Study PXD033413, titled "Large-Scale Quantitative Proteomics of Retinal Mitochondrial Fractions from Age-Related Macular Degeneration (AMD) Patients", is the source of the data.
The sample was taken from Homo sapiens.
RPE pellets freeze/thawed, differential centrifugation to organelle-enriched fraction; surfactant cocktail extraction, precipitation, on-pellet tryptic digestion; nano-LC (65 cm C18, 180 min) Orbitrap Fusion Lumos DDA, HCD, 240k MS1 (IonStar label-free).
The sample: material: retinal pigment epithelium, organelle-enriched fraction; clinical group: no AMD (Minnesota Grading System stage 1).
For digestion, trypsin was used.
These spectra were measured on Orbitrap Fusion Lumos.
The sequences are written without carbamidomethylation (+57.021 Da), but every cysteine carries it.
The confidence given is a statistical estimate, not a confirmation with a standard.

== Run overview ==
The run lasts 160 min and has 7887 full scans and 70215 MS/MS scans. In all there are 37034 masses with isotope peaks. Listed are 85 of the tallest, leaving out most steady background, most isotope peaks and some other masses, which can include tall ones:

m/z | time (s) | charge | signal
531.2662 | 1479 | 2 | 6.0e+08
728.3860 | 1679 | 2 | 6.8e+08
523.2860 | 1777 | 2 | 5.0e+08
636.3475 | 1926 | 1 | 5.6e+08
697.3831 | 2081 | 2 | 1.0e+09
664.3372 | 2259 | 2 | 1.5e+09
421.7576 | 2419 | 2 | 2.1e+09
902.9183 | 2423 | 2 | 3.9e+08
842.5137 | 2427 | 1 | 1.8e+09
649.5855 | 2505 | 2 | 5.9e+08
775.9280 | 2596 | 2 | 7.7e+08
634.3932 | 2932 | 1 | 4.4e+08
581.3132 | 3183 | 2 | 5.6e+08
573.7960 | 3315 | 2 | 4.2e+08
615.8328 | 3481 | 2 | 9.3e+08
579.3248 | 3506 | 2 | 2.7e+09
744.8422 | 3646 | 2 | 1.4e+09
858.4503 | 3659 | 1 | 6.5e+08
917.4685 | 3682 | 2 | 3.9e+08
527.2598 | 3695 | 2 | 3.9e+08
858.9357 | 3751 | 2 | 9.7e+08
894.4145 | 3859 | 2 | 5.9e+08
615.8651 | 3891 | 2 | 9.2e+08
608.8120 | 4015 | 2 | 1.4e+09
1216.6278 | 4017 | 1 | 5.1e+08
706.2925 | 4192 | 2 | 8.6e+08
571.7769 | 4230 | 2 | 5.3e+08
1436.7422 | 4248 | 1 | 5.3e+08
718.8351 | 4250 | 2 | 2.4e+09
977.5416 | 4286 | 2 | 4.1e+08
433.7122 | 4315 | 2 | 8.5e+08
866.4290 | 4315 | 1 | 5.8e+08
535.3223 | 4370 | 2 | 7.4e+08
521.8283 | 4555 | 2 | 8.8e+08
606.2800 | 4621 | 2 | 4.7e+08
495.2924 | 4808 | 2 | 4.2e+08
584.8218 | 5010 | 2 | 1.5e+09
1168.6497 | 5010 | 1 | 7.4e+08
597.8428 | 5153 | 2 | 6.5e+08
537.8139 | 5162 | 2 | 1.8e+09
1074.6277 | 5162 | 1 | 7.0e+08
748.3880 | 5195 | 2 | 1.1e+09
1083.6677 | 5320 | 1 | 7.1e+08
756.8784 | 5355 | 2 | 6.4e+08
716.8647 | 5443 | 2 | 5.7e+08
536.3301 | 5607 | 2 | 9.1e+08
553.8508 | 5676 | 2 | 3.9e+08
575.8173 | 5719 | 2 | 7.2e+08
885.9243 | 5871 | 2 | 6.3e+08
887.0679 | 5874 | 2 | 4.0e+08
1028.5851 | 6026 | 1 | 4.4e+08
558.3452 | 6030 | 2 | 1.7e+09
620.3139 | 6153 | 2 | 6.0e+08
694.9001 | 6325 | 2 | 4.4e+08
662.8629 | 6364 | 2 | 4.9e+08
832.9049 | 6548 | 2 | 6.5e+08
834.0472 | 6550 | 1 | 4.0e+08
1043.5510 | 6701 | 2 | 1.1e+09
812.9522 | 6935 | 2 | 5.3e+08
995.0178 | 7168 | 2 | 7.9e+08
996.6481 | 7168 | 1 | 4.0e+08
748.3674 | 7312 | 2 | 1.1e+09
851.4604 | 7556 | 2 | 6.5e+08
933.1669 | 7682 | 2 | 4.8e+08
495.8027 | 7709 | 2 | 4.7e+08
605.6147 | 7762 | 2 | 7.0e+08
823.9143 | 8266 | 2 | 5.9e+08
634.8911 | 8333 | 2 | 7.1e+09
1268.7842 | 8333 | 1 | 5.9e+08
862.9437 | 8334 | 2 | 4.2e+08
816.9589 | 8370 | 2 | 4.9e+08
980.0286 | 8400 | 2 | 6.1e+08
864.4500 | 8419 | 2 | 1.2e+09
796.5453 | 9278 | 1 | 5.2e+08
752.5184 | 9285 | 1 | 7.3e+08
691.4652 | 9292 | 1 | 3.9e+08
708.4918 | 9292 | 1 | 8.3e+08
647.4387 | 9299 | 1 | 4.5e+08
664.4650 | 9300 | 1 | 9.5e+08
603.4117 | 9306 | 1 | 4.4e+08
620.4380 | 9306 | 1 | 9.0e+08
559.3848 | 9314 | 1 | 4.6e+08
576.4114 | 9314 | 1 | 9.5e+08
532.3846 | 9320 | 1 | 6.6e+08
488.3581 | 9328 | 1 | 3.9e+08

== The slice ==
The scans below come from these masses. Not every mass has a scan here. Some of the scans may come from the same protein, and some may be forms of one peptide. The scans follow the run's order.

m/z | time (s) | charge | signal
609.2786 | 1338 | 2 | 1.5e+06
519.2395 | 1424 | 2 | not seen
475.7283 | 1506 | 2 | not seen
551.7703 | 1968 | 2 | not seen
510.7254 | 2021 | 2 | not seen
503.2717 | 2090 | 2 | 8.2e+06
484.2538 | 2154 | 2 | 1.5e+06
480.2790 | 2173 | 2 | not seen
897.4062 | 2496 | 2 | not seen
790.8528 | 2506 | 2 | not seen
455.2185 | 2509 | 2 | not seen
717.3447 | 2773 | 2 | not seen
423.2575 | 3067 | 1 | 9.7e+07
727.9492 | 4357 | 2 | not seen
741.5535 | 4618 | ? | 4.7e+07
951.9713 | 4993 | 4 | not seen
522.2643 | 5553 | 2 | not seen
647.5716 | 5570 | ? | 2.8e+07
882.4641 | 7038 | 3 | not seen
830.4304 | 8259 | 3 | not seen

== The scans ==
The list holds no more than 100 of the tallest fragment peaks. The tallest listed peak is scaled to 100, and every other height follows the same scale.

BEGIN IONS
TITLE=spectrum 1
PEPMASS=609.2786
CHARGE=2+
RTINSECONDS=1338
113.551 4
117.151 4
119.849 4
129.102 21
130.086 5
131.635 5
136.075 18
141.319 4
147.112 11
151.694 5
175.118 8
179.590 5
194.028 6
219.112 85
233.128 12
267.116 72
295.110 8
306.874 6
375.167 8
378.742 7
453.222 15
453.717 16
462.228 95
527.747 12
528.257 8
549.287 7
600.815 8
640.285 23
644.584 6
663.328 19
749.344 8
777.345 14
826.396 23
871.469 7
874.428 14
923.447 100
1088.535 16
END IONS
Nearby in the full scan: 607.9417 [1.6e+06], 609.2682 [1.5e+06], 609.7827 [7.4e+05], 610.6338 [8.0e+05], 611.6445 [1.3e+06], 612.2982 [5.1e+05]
Annotated peaks:
y1 +K	147.112
y4 +HQH	549.287
y5 +N	663.328
y6 +Y	826.396
y7 +P	923.447
y7²⁺	462.228
y8²⁺ +M	527.747
b2 +YM	295.110
y1-H2O	129.102
y1-NH3	130.086
y7-NH3²⁺	453.717
a2	267.116
internal PYN	375.167
internal PYNHQ	640.285
internal PYNHQH	777.345
Y immonium	136.075
Candidate: YMPYNHQHK (confident, 99%)

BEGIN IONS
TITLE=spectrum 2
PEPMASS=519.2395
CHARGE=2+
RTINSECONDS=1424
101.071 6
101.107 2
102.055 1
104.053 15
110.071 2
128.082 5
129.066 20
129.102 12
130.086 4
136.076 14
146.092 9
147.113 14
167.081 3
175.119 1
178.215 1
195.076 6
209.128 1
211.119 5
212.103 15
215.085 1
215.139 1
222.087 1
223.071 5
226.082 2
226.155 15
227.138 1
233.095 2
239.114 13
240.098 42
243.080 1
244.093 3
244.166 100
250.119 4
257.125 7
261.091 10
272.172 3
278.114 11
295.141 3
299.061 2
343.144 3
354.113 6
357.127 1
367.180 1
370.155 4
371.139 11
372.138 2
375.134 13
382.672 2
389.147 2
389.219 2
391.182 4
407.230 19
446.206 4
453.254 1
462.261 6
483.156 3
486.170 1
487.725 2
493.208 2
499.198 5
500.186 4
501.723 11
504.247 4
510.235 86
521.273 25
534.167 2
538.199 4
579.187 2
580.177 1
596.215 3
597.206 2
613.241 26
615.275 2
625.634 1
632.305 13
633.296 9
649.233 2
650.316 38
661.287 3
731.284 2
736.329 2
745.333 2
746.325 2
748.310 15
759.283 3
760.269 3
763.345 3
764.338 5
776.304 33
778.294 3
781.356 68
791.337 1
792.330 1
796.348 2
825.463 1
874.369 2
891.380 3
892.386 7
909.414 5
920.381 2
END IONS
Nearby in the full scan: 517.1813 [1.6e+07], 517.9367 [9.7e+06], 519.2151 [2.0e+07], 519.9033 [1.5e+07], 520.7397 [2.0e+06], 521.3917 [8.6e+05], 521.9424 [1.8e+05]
Annotated peaks:
y1 +K	147.113
y2 +P	244.166
y3 +Y	407.230
y4 +N	521.273
y5 +E	650.316
y6 +M	781.356
y6²⁺	391.182
y7 +Q	909.414
b2 +QQ	257.125
y1-H2O	129.102
y1-NH3	130.086
y2-H2O	226.155
y2-NH3	227.138
y3-H2O	389.219
y4-NH3	504.247
y5-H2O	632.305
y6-H2O	763.345
y6-NH3²⁺	382.672
y7-NH3	892.386
y7-H2O²⁺	446.206
b2-H2O	239.114
b2-NH3	240.098
b3-H2O	370.155
b3-NH3	371.139
b4-H2O	499.198
b4-NH3	500.186
b5-H2O	613.241
b6-H2O	776.304
a1	101.071
p-H2O²⁺	510.235
internal EN-H2O	226.082
internal ME-CO	233.095
internal ME-H2O	243.080
internal EN	244.093
internal NY-CO	250.119
internal ME	261.091
internal NY	278.114
internal MEN	375.134
internal QME	389.147
internal MENY	538.199
K immonium	101.107
E immonium	102.055
M immonium	104.053
Y immonium	136.076
Candidate: QQMENYPK (confident, 99%)

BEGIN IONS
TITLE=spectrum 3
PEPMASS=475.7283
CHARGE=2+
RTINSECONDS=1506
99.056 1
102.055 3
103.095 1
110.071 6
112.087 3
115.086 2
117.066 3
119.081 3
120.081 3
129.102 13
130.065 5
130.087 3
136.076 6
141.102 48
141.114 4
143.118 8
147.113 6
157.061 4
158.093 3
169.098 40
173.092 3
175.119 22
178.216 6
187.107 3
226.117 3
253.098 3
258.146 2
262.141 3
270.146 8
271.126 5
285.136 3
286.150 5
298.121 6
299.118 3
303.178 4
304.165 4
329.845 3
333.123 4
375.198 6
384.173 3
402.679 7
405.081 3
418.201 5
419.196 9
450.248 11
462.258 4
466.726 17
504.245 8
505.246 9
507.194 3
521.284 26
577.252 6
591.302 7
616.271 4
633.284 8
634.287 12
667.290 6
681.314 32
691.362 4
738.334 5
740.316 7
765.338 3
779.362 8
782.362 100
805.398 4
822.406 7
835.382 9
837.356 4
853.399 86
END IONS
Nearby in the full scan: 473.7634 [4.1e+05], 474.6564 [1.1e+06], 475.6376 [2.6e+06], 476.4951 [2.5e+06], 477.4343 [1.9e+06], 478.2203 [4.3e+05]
Annotated peaks:
y1 +R	175.119
y2 +Q	303.178
y3 +F	450.248
y4 +A	521.284
y5 +C	681.314
y6 +T	782.362
y7 +A	853.399
b2 +PA	169.098
b3 +T	270.146
y1-NH3	158.093
y2-NH3	286.150
y6-NH3	765.338
y7-H2O	835.382
y7-H2O²⁺	418.201
a2	141.102
p-H2O²⁺	466.726
internal AT	173.092
internal ATC	333.123
R-NH3 immonium	112.087
F immonium	120.081
Candidate: PATCAFQR (confident, 99%)

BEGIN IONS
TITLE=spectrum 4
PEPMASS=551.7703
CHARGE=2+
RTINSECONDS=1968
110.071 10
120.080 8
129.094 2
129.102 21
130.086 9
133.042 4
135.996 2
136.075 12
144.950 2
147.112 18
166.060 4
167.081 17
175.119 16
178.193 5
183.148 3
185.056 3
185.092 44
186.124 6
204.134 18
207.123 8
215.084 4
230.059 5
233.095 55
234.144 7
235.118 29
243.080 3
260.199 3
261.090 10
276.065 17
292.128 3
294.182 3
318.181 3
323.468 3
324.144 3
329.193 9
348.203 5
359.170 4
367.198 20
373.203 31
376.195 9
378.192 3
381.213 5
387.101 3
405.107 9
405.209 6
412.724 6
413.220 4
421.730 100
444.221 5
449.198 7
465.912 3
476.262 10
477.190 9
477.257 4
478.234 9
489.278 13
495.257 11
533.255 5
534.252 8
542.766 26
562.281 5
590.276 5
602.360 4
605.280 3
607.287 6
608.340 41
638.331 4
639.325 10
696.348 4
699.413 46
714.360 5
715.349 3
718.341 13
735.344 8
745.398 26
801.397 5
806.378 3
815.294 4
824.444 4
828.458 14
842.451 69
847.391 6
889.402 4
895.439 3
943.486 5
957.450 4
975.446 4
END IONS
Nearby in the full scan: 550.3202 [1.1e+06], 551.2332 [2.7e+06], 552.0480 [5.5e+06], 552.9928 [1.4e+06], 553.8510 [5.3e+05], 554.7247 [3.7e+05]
Annotated peaks:
y1 +K	147.112
y2 +G	204.134
y3 +Y	367.198
y4 +Q	495.257
y5 +L	608.340
y6 +H	745.398
y6²⁺	373.203
y7 +P	842.451
y7²⁺	421.730
b2 +EM	261.090
y1-H2O	129.102
y1-NH3	130.086
y2-H2O	186.124
y4-NH3	478.234
y7-NH3²⁺	413.220
b2-H2O	243.080
b4-H2O	477.190
b5-H2O	590.276
b6-H2O	718.341
a2	233.095
p-H2O²⁺	542.766
internal PH-CO	207.123
internal PH	235.118
internal QY	292.128
internal PHL	348.203
internal PHLQ	476.262
internal PHLQY	639.325
internal PHLQYG	696.348
H immonium	110.071
Y immonium	136.075
Candidate: EMPHLQYGK (confident, 99%)
Likely also present: IFRDGEEAGAYDGPR (3+, m/z 551.59): y1 175.119, y3 329.193, y4 444.221, y5 607.287, y7 735.344, y8 806.378, b7 847.391, b9 975.446

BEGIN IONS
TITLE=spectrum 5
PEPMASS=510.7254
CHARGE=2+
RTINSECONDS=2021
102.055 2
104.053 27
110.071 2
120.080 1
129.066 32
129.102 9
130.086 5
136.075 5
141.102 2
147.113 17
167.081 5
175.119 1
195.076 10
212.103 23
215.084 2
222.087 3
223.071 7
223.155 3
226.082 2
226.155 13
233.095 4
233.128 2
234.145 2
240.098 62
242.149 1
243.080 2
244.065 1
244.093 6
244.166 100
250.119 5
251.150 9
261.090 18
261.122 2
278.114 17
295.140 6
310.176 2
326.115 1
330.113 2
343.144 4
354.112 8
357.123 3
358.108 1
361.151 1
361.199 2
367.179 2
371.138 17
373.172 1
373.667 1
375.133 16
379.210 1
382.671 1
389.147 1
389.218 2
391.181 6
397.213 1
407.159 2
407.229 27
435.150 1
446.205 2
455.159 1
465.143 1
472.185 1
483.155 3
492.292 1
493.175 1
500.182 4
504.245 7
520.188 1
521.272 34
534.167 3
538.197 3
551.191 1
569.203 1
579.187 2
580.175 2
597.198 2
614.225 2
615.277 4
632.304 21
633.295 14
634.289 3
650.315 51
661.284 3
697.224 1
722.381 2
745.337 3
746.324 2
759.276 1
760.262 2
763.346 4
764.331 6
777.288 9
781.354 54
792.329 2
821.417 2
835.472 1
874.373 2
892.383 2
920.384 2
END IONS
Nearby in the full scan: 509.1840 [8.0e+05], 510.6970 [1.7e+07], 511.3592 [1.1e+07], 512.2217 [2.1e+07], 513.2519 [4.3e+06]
Against scan 2, this peptide measures about 17.03 Da lighter. Recurring here: scan 2's y1, y2, y3, y4, y5, y6 and y6²⁺. Moved by the same mass: scan 2's b2 to 240.098.
Annotated peaks:
y1 +K	147.113
y2 +P	244.166
y3 +Y	407.229
y4 +N	521.272
y5 +E	650.315
y6 +M	781.354
y6²⁺	391.181
b2 +[-17.0265]-QQ	240.098
b3 +M	371.138
b4 +E	500.182
b5 +N	614.225
b6 +Y	777.288
y1-H2O	129.102
y1-NH3	130.086
y2-H2O	226.155
y3-H2O	389.218
y4-NH3	504.245
y5-H2O	632.304
y5-NH3	633.295
y6-H2O	763.346
y6-NH3	764.331
y6-NH3²⁺	382.671
y7-NH3	892.383
y7-H2O²⁺	446.205
b2-H2O	222.087
b2-NH3	223.071
b3-NH3	354.112
b4-NH3	483.155
b5-NH3	597.198
b6-H2O	759.276
b6-NH3	760.262
a2	212.103
a3	343.144
a4	472.185
internal EN-H2O	226.082
internal ME-CO	233.095
internal YP-CO	233.128
internal ME-H2O	243.080
internal EN	244.093
internal NY-CO	250.119
internal ME	261.090
internal YP	261.122
internal NY	278.114
internal MEN-H2O	357.123
internal MEN	375.133
internal QME	389.147
internal ENY	407.159
internal MENY	538.197
E immonium	102.055
M immonium	104.053
Y immonium	136.075
Candidate: [-17.0265]-QQMENYPK (confident, 99%)

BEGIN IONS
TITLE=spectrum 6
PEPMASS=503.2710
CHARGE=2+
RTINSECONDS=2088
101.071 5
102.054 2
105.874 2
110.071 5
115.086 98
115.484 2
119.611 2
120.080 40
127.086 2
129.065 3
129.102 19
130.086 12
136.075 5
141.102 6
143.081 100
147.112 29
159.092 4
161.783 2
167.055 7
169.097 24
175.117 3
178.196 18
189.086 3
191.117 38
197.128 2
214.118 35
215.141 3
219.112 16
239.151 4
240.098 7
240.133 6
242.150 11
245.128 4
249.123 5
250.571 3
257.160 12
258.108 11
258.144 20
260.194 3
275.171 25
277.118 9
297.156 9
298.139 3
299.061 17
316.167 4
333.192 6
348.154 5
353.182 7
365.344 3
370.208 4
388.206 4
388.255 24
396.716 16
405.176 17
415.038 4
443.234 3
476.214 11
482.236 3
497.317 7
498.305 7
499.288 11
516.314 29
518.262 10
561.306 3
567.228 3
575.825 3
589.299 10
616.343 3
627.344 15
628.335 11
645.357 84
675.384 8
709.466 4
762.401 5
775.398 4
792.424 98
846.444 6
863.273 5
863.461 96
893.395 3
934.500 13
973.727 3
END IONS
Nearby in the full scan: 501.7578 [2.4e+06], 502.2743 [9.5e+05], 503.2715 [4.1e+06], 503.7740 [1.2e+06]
Annotated peaks:
y1 +K	147.112
y2 +Q	275.171
y3 +L	388.255
y4 +Q	516.314
y5 +E	645.357
y6 +F	792.424
y6²⁺	396.716
y7 +A	863.461
y8 +A	934.500
b2 +AA	143.081
b3 +A	214.118
y1-H2O	129.102
y1-NH3	130.086
y2-H2O	257.160
y2-NH3	258.144
y4-H2O	498.305
y4-NH3	499.288
y5-H2O	627.344
y5-NH3	628.335
y6-NH3	775.398
y6-NH3²⁺	388.206
a2	115.086
internal AF-CO	191.117
internal AF	219.112
internal EQ-H2O	240.098
internal QL	242.150
internal FE-CO	249.123
internal EQ	258.108
internal FE	277.118
internal AFE	348.154
internal QLQ	370.208
internal FEQ	405.176
internal AFEQ	476.214
internal FEQL	518.262
Q immonium	101.071
E immonium	102.054
F immonium	120.080
Candidate: AAAFEQLQK (confident, 99%)

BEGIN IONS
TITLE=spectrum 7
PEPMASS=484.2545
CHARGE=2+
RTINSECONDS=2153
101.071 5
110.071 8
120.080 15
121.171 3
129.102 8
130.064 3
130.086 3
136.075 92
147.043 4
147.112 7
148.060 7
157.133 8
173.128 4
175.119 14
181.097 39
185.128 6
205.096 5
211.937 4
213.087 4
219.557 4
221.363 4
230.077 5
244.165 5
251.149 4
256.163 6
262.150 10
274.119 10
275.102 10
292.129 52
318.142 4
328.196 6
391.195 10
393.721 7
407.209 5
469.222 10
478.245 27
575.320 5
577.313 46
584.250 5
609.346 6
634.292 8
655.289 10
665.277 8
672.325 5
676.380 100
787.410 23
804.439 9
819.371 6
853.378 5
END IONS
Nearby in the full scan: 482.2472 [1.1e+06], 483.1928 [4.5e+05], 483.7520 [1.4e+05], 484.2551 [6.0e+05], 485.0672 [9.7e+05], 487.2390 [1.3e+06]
Annotated peaks:
y1 +R	175.119
y3 +TM	407.209
y4 +A	478.245
y5 +V	577.313
y6 +V	676.380
y7 +Q	804.439
b2 +YQ	292.129
b3 +V	391.195
y7-NH3	787.410
y7-H2O²⁺	393.721
b2-H2O	274.119
b2-NH3	275.102
Q immonium	101.071
Y immonium	136.075
Candidate: YQVVATMR (confident, 99%)

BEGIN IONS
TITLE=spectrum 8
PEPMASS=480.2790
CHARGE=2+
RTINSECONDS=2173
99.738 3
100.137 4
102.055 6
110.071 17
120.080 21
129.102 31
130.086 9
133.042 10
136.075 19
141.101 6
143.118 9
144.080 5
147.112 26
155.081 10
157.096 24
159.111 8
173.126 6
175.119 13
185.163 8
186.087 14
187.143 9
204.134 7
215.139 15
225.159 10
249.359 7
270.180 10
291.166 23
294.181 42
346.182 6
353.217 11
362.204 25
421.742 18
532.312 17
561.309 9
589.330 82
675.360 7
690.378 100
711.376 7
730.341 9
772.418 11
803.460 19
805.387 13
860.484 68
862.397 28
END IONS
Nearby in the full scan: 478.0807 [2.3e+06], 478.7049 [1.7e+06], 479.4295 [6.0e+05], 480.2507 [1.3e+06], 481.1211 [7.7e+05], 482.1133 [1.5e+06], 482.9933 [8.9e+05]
Annotated peaks:
y1 +K	147.112
y2 +G	204.134
y3 +S	291.166
y4 +A	362.204
y6 +GI	532.312
y7 +G	589.330
y8 +T	690.378
y9 +L	803.460
y10 +G	860.484
b2 +VG	157.096
b3 +L	270.180
y1-NH3	130.086
y10-H2O²⁺	421.742
b4-H2O	353.217
a2	129.102
internal LT-CO	187.143
internal LT	215.139
Candidate: VGLTGGIASGK (confident, 99%)

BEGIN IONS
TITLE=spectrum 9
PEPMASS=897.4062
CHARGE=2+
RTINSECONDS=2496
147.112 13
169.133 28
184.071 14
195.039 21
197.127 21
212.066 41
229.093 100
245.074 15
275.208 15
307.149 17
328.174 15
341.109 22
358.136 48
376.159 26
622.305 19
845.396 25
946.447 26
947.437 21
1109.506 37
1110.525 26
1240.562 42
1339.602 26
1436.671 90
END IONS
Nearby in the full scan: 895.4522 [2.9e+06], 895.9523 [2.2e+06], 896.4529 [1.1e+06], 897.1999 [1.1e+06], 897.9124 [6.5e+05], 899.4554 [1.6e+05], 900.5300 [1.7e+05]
Annotated peaks:
y1 +K	147.112
y2 +K	275.208
y6	845.396
y7 +T	946.447
y8 +Y	1109.506
y9 +M	1240.562
y10 +V	1339.602
y11 +P	1436.671
b2 +NN	229.093
b3 +E	358.136
b2-NH3	212.066
b3-NH3	341.109
internal PV-CO	169.133
internal PV	197.127
internal DE	245.074
Candidate: NNEPVMYTYDEYKK (confident, 99%)

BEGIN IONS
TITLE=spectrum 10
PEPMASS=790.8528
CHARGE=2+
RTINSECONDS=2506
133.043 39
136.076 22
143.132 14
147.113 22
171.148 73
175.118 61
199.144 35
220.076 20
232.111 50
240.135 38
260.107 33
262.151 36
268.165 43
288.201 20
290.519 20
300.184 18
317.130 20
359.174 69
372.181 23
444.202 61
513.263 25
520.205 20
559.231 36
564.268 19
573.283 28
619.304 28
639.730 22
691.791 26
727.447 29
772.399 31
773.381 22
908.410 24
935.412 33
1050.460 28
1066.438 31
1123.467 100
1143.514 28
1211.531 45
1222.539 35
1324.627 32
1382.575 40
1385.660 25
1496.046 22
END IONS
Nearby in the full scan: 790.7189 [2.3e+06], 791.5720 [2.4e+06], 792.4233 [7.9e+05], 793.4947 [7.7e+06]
Annotated peaks:
y1 +K	147.113
y3 +HC	444.202
y4 +D	559.231
y7 +NYV	935.412
y8 +M	1066.438
y9 +G	1123.467
y10 +V	1222.539
y11 +C	1382.575
y11²⁺	691.791
b2 +VV	199.144
b3 +C	359.174
a2	171.148
internal VC-CO	232.111
internal VC	260.107
internal CVG	317.130
C(cam) immonium	133.043
Y immonium	136.076
Candidate: VVCVGMNYVDHCK (confident, 99%)

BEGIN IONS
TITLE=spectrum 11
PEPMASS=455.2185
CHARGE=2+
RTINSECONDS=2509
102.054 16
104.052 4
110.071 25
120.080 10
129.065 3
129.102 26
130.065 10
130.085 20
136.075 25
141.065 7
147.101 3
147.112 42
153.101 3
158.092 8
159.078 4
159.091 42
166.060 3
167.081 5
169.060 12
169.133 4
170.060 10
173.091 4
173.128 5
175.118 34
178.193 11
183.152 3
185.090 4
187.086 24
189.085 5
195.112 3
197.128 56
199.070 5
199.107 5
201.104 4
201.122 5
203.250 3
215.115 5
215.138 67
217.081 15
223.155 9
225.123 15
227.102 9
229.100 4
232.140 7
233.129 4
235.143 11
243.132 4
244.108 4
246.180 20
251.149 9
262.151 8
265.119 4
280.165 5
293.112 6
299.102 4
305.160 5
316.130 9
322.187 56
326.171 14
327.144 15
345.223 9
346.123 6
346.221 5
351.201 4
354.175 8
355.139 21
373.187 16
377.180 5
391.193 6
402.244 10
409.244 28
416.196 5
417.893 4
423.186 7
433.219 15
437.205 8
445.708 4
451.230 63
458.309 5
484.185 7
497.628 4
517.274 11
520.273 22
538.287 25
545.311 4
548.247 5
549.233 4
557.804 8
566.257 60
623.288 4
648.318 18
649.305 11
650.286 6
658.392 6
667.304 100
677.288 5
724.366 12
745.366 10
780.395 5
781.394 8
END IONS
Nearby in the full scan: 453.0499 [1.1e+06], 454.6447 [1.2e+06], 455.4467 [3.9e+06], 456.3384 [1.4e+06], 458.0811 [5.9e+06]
Annotated peaks:
y1 +R	175.118
y2 +F	322.187
y3 +E	451.230
y4 +D	566.257
y5 +T	667.304
y6 +L	780.395
b2 +EL	243.132
y1-NH3	158.092
y2-NH3	305.160
y3-H2O	433.219
y4-H2O	548.247
y4-NH3	549.233
y5-NH3	650.286
b2-H2O	225.123
b3-H2O	326.171
a1	102.054
a2	215.138
internal TDE	346.123
F immonium	120.080
Candidate: ELTDEFR (confident, 99%)

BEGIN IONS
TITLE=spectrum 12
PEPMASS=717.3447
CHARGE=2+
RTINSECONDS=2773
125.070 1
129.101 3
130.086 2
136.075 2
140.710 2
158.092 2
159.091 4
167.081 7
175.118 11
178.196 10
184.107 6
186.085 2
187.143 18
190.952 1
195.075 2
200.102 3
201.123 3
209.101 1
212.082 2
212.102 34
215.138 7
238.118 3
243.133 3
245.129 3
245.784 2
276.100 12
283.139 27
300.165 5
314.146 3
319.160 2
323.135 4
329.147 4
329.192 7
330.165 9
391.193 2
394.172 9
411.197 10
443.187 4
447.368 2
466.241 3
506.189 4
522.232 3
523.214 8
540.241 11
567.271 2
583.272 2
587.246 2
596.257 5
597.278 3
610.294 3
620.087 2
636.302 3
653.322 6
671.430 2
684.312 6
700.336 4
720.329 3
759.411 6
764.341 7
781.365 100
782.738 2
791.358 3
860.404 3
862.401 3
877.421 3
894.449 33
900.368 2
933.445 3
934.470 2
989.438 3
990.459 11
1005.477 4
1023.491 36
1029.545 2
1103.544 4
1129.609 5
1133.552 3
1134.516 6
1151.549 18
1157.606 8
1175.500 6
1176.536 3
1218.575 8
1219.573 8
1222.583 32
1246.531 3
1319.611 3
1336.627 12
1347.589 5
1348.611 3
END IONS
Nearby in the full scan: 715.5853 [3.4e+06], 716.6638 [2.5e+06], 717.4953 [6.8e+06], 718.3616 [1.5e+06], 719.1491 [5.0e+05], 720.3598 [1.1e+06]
Annotated peaks:
y1 +R	175.118
y3 +YQ	466.241
y4 +M	597.278
y5 +S	684.312
y6 +P	781.365
y7 +L	894.449
y8 +E	1023.491
y9 +Q	1151.549
y10 +A	1222.583
y11 +N	1336.627
b2 +PN	212.102
b3 +A	283.139
b4 +Q	411.197
b5 +E	540.241
b6 +L	653.322
y1-NH3	158.092
y6-NH3	764.341
y7-NH3	877.421
y8-H2O	1005.477
y9-NH3	1134.516
y9-H2O²⁺	567.271
y11-NH3	1319.611
b2-NH3	195.075
b4-NH3	394.172
b5-H2O	522.232
b5-NH3	523.214
b6-NH3	636.302
a2	184.107
internal NA	186.085
internal AQ	200.102
internal EL-CO	215.138
internal EL	243.133
internal NAQ	314.146
internal AQE	329.147
internal NAQE	443.187
Y immonium	136.075
Candidate: PNAQELPSMYQR (confident, 99%)

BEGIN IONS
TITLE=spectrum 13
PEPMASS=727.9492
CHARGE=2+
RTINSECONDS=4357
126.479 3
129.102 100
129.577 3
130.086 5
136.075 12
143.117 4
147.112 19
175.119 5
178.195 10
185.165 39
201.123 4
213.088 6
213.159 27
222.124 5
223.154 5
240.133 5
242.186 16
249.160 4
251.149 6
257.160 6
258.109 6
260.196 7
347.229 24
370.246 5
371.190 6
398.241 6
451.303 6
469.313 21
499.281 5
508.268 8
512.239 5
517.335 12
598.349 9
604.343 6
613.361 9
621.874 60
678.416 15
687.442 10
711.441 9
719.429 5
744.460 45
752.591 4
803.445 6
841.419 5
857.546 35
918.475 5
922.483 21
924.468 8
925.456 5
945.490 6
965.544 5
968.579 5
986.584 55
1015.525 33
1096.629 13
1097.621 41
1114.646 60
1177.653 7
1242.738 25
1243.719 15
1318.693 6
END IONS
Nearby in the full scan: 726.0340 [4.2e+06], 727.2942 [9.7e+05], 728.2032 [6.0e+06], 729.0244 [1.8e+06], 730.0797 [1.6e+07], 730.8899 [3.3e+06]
Annotated peaks:
y1 +K	147.112
y2 +I	260.196
y3 +S	347.229
y5 +GI	517.335
y7 +GL	687.442
y8 +G	744.460
y9 +L	857.546
y10 +E	986.584
y11 +Q	1114.646
y12 +K	1242.738
y12²⁺	621.874
y13²⁺ +L	678.416
b2 +VL	213.159
b4 +KQ	469.313
b5 +E	598.349
b6 +L	711.441
y1-H2O	129.102
y1-NH3	130.086
y2-H2O	242.186
y10-H2O	968.579
y11-H2O	1096.629
y11-NH3	1097.621
y12-NH3²⁺	613.361
b4-H2O	451.303
a2	185.165
p-NH3²⁺	719.429
internal IS	201.123
internal KQ	257.160
internal QE	258.109
internal LKQ	370.246
internal QEL	371.190
Candidate: VLKQELGGLGISIK (confident, 99%)

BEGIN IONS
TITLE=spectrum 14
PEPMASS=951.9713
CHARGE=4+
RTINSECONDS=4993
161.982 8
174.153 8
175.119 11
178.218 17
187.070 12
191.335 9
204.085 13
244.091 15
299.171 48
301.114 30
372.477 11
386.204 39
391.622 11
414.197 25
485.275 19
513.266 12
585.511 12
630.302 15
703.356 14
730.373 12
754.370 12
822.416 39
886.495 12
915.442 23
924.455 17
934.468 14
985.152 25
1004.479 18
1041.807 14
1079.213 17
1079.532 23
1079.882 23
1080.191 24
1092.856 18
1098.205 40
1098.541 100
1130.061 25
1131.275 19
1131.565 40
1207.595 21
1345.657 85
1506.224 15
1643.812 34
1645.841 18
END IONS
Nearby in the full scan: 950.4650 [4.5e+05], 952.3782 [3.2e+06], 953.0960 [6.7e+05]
Annotated peaks:
y1 +R	175.119
y6	630.302
y9 +GEV	915.442
y13	1345.657
y16 +P[+15.9949]GK	1643.812
y16²⁺	822.416
y18²⁺ +GF	924.455
y22²⁺	1130.061
y29³⁺	985.152
y32³⁺ +PQG	1079.213
y33³⁺ +G	1098.205
b2 +GE	187.070
b3 +G	244.091
b4 +G	301.114
b5 +I	414.197
b6 +V	513.266
a5	386.204
internal GLQ	299.171
y33³⁺+i	1098.541
Candidate: GEGGIVGPQGP[+15.9949]P[+15.9949]GPKGEP[+15.9949]GLQGFP[+15.9949]GKP[+15.9949]GFLGEVGPPGM[+15.9949]R (doubtful, 15%); alternatively GEGGIVGP[+15.9949]QGPP[+15.9949]GPKGEP[+15.9949]GLQGFP[+15.9949]GKP[+15.9949]GFLGEVGPPGM[+15.9949]R (doubtful, 15%); alternatively something else (leaning, 70%)
The site of the modification is ambiguous.

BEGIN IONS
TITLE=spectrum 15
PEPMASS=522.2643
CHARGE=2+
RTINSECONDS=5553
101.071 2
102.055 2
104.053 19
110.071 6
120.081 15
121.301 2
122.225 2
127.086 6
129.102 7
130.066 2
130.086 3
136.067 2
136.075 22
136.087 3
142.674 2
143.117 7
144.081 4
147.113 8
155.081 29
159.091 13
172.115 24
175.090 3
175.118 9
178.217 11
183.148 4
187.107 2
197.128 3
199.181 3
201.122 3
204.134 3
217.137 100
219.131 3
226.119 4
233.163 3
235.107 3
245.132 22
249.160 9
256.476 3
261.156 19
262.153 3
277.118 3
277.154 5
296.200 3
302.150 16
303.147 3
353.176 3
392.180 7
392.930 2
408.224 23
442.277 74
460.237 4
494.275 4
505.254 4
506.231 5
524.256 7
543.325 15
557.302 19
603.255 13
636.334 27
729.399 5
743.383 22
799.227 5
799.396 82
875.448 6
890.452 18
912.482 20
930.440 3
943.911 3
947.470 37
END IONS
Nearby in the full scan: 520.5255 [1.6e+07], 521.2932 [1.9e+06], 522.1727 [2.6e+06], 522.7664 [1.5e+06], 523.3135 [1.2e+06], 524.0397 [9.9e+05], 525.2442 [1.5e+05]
Annotated peaks:
y1 +K	147.113
y2 +G	204.134
y3 +G	261.156
y4 +F	408.224
y6 +LD	636.334
y7 +Y	799.396
y8 +L	912.482
b2 +ML	245.132
y1-H2O	129.102
y1-NH3	130.086
y2-NH3	187.107
a2	217.137
internal LY-CO	249.160
internal LY	277.154
internal YLD	392.180
M immonium	104.053
F immonium	120.081
Y immonium	136.075
Candidate: MLYLDFGGK (confident, 99%)

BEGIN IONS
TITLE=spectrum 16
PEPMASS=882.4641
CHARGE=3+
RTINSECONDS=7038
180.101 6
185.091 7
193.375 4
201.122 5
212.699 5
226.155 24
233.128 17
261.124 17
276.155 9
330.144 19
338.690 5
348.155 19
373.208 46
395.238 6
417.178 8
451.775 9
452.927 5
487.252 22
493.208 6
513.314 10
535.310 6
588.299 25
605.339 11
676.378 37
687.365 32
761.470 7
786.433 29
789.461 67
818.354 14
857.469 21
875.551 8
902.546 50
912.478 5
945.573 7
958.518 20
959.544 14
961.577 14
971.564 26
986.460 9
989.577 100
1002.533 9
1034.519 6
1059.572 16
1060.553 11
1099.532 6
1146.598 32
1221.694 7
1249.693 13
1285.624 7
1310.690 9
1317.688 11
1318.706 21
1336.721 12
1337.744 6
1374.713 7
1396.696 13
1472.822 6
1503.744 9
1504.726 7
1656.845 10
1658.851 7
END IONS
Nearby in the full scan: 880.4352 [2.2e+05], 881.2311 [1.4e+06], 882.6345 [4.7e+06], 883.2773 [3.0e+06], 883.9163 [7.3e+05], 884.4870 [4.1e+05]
Annotated peaks:
y2 +KE	276.155
y3 +P	373.208
y4 +N	487.252
y5 +T	588.299
y6 +V	687.365
y7 +V	786.433
y8 +A	857.469
y9 +T	958.518
y10 +T	1059.572
y11 +S	1146.598
y13 +SY	1396.696
b5	605.339
b6 +A	676.378
b6²⁺	338.690
b7 +L	789.461
b7²⁺	395.238
b8 +L	902.546
b8²⁺	451.775
b9 +S	989.577
b11 +PY	1249.693
b12 +S	1336.721
b9-H2O	971.564
b10-NH3²⁺	535.310
b12-H2O	1318.706
a7	761.470
a9	961.577
a11	1221.694
internal SP	185.091
internal LS	201.122
internal PK	226.155
internal PY-CO	233.128
internal PY	261.124
internal SPY-H2O	330.144
internal SPY	348.155
Candidate: RYTIAALLSPYSYSTTAVVTNPKE (confident, 99%)

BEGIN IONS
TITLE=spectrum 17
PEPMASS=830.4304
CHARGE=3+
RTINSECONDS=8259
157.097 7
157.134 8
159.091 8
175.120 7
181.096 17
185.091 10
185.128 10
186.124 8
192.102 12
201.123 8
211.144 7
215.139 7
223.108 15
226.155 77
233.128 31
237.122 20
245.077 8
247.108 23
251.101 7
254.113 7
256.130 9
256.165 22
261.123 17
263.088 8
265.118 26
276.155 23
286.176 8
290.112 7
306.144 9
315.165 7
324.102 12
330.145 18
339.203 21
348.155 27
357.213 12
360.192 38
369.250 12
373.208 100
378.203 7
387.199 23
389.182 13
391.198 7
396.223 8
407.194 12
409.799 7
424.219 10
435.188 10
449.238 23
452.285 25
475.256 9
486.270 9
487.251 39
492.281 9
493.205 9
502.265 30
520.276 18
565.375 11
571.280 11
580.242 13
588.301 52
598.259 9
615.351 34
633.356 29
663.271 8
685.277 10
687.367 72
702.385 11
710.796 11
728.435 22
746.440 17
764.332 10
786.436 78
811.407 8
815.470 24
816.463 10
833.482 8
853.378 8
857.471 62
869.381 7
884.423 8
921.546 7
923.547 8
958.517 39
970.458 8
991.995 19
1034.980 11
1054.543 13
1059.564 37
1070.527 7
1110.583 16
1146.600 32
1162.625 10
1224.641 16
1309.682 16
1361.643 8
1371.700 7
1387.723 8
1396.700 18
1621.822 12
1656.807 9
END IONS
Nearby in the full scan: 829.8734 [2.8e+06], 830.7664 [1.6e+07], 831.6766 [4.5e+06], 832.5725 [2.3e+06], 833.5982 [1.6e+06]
Against scan 16, the neutral mass is about 156.10 Da lighter. Recurring here: that scan's y5, y6, y7, y8, y9, y10, y11 and y13. Moved by the same mass: that scan's b5 to 449.238 (b4 here), b6 to 520.276 (b5 here), b7 to 633.356 (b6 here), b8 to 746.440 (b7 here), b9 to 833.482 (b8 here).
Annotated peaks:
y2 +KE	276.155
y3 +P	373.208
y4 +N	487.251
y5 +T	588.301
y6 +V	687.367
y7 +V	786.436
y8 +A	857.471
y9 +T	958.517
y10 +T	1059.564
y11 +S	1146.600
y12 +Y	1309.682
y13 +S	1396.700
y15 +PY	1656.807
b2 +YT	265.118
b3 +I	378.203
b4 +A	449.238
b5 +A	520.276
b6 +L	633.356
b7 +L	746.440
b8 +S	833.482
y5-NH3	571.280
b2-H2O	247.108
b3-H2O	360.192
b5-H2O	502.265
b6-H2O	615.351
b7-H2O	728.435
b8-H2O	815.470
b11-H2O	1162.625
a2	237.122
a5	492.281
internal SP-CO	157.097
internal IA-CO	157.134
internal SP	185.091
internal IA	185.128
internal LS	201.123
internal TI	215.139
internal YS-CO	223.108
internal PK	226.155
internal PY-CO	233.128
internal YS	251.101
internal IAA	256.165
internal PY	261.123
internal TIA	286.176
internal VTN	315.165
internal SPY-H2O	330.145
internal SPY	348.155
internal TIAA	357.213
internal IAAL	369.250
internal SPYS	435.188
Candidate: YTIAALLSPYSYSTTAVVTNPKE (confident, 99%)
Likely also present: YCGKPYTYAYGLGLNHFVPDR (3+, m/z 831.07): y1 175.120, b2 324.102, y3 387.199, y4 486.270, y9 1054.543, y11 1224.641

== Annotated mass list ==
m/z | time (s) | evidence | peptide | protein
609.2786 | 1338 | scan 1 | YMPYNHQHK | FADS1
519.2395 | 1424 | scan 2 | QQMENYPK | CD63
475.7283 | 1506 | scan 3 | PATCAFQR | SPP2
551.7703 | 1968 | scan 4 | EMPHLQYGK | COL8A1
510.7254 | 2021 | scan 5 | [-17.0265]-QQMENYPK | CD63
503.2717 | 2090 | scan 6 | AAAFEQLQK | TOMM70
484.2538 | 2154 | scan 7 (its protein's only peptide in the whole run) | YQVVATMR | RDH8 (rests on one peptide)
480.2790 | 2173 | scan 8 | VGLTGGIASGK | DCAKD
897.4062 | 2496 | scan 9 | NNEPVMYTYDEYKK | COL8A1
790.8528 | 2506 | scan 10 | VVCVGMNYVDHCK | FAHD2A (or a close relative)
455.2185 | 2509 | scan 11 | ELTDEFR | FADS1
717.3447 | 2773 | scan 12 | PNAQELPSMYQR | PHB2
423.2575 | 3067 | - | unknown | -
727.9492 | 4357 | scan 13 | VLKQELGGLGISIK | SNTB1
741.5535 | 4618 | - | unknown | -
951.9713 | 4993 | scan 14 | GEGGIVGPQGP[+15.9949]P[+15.9949]GPKGEP[+15.9949]GLQGFP[+15.9949]GKP[+15.9949]GFLGEVGPPGM[+15.9949]R (only a guess) | COL8A1, if the peptide is right
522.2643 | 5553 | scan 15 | MLYLDFGGK | SNTB1
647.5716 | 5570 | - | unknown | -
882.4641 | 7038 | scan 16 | RYTIAALLSPYSYSTTAVVTNPKE | TTR
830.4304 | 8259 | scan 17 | YTIAALLSPYSYSTTAVVTNPKE | TTR

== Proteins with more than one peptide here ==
- Scans 1 and 11: 2 peptides of Acyl-CoA (8-3)-desaturase (FADS1, O60427). These scans cover residues 107-113 and 256-264 of its 444 residues.
- Scans 4 and 9: 2 peptides of Collagen alpha-1(VIII) chain (COL8A1, P27658). These scans cover residues 73-81 and 681-694 of its 744 residues. Scan 14 may belong here too.
- Scans 13 and 15: 2 peptides of Beta-1-syntrophin (SNTB1, Q13884). These scans cover residues 115-128 and 496-504 of its 538 residues.
- Scans 16 and 17: 2 peptides of Transthyretin (TTR, P02766). These scans cover residues 124-147 of its 147 residues.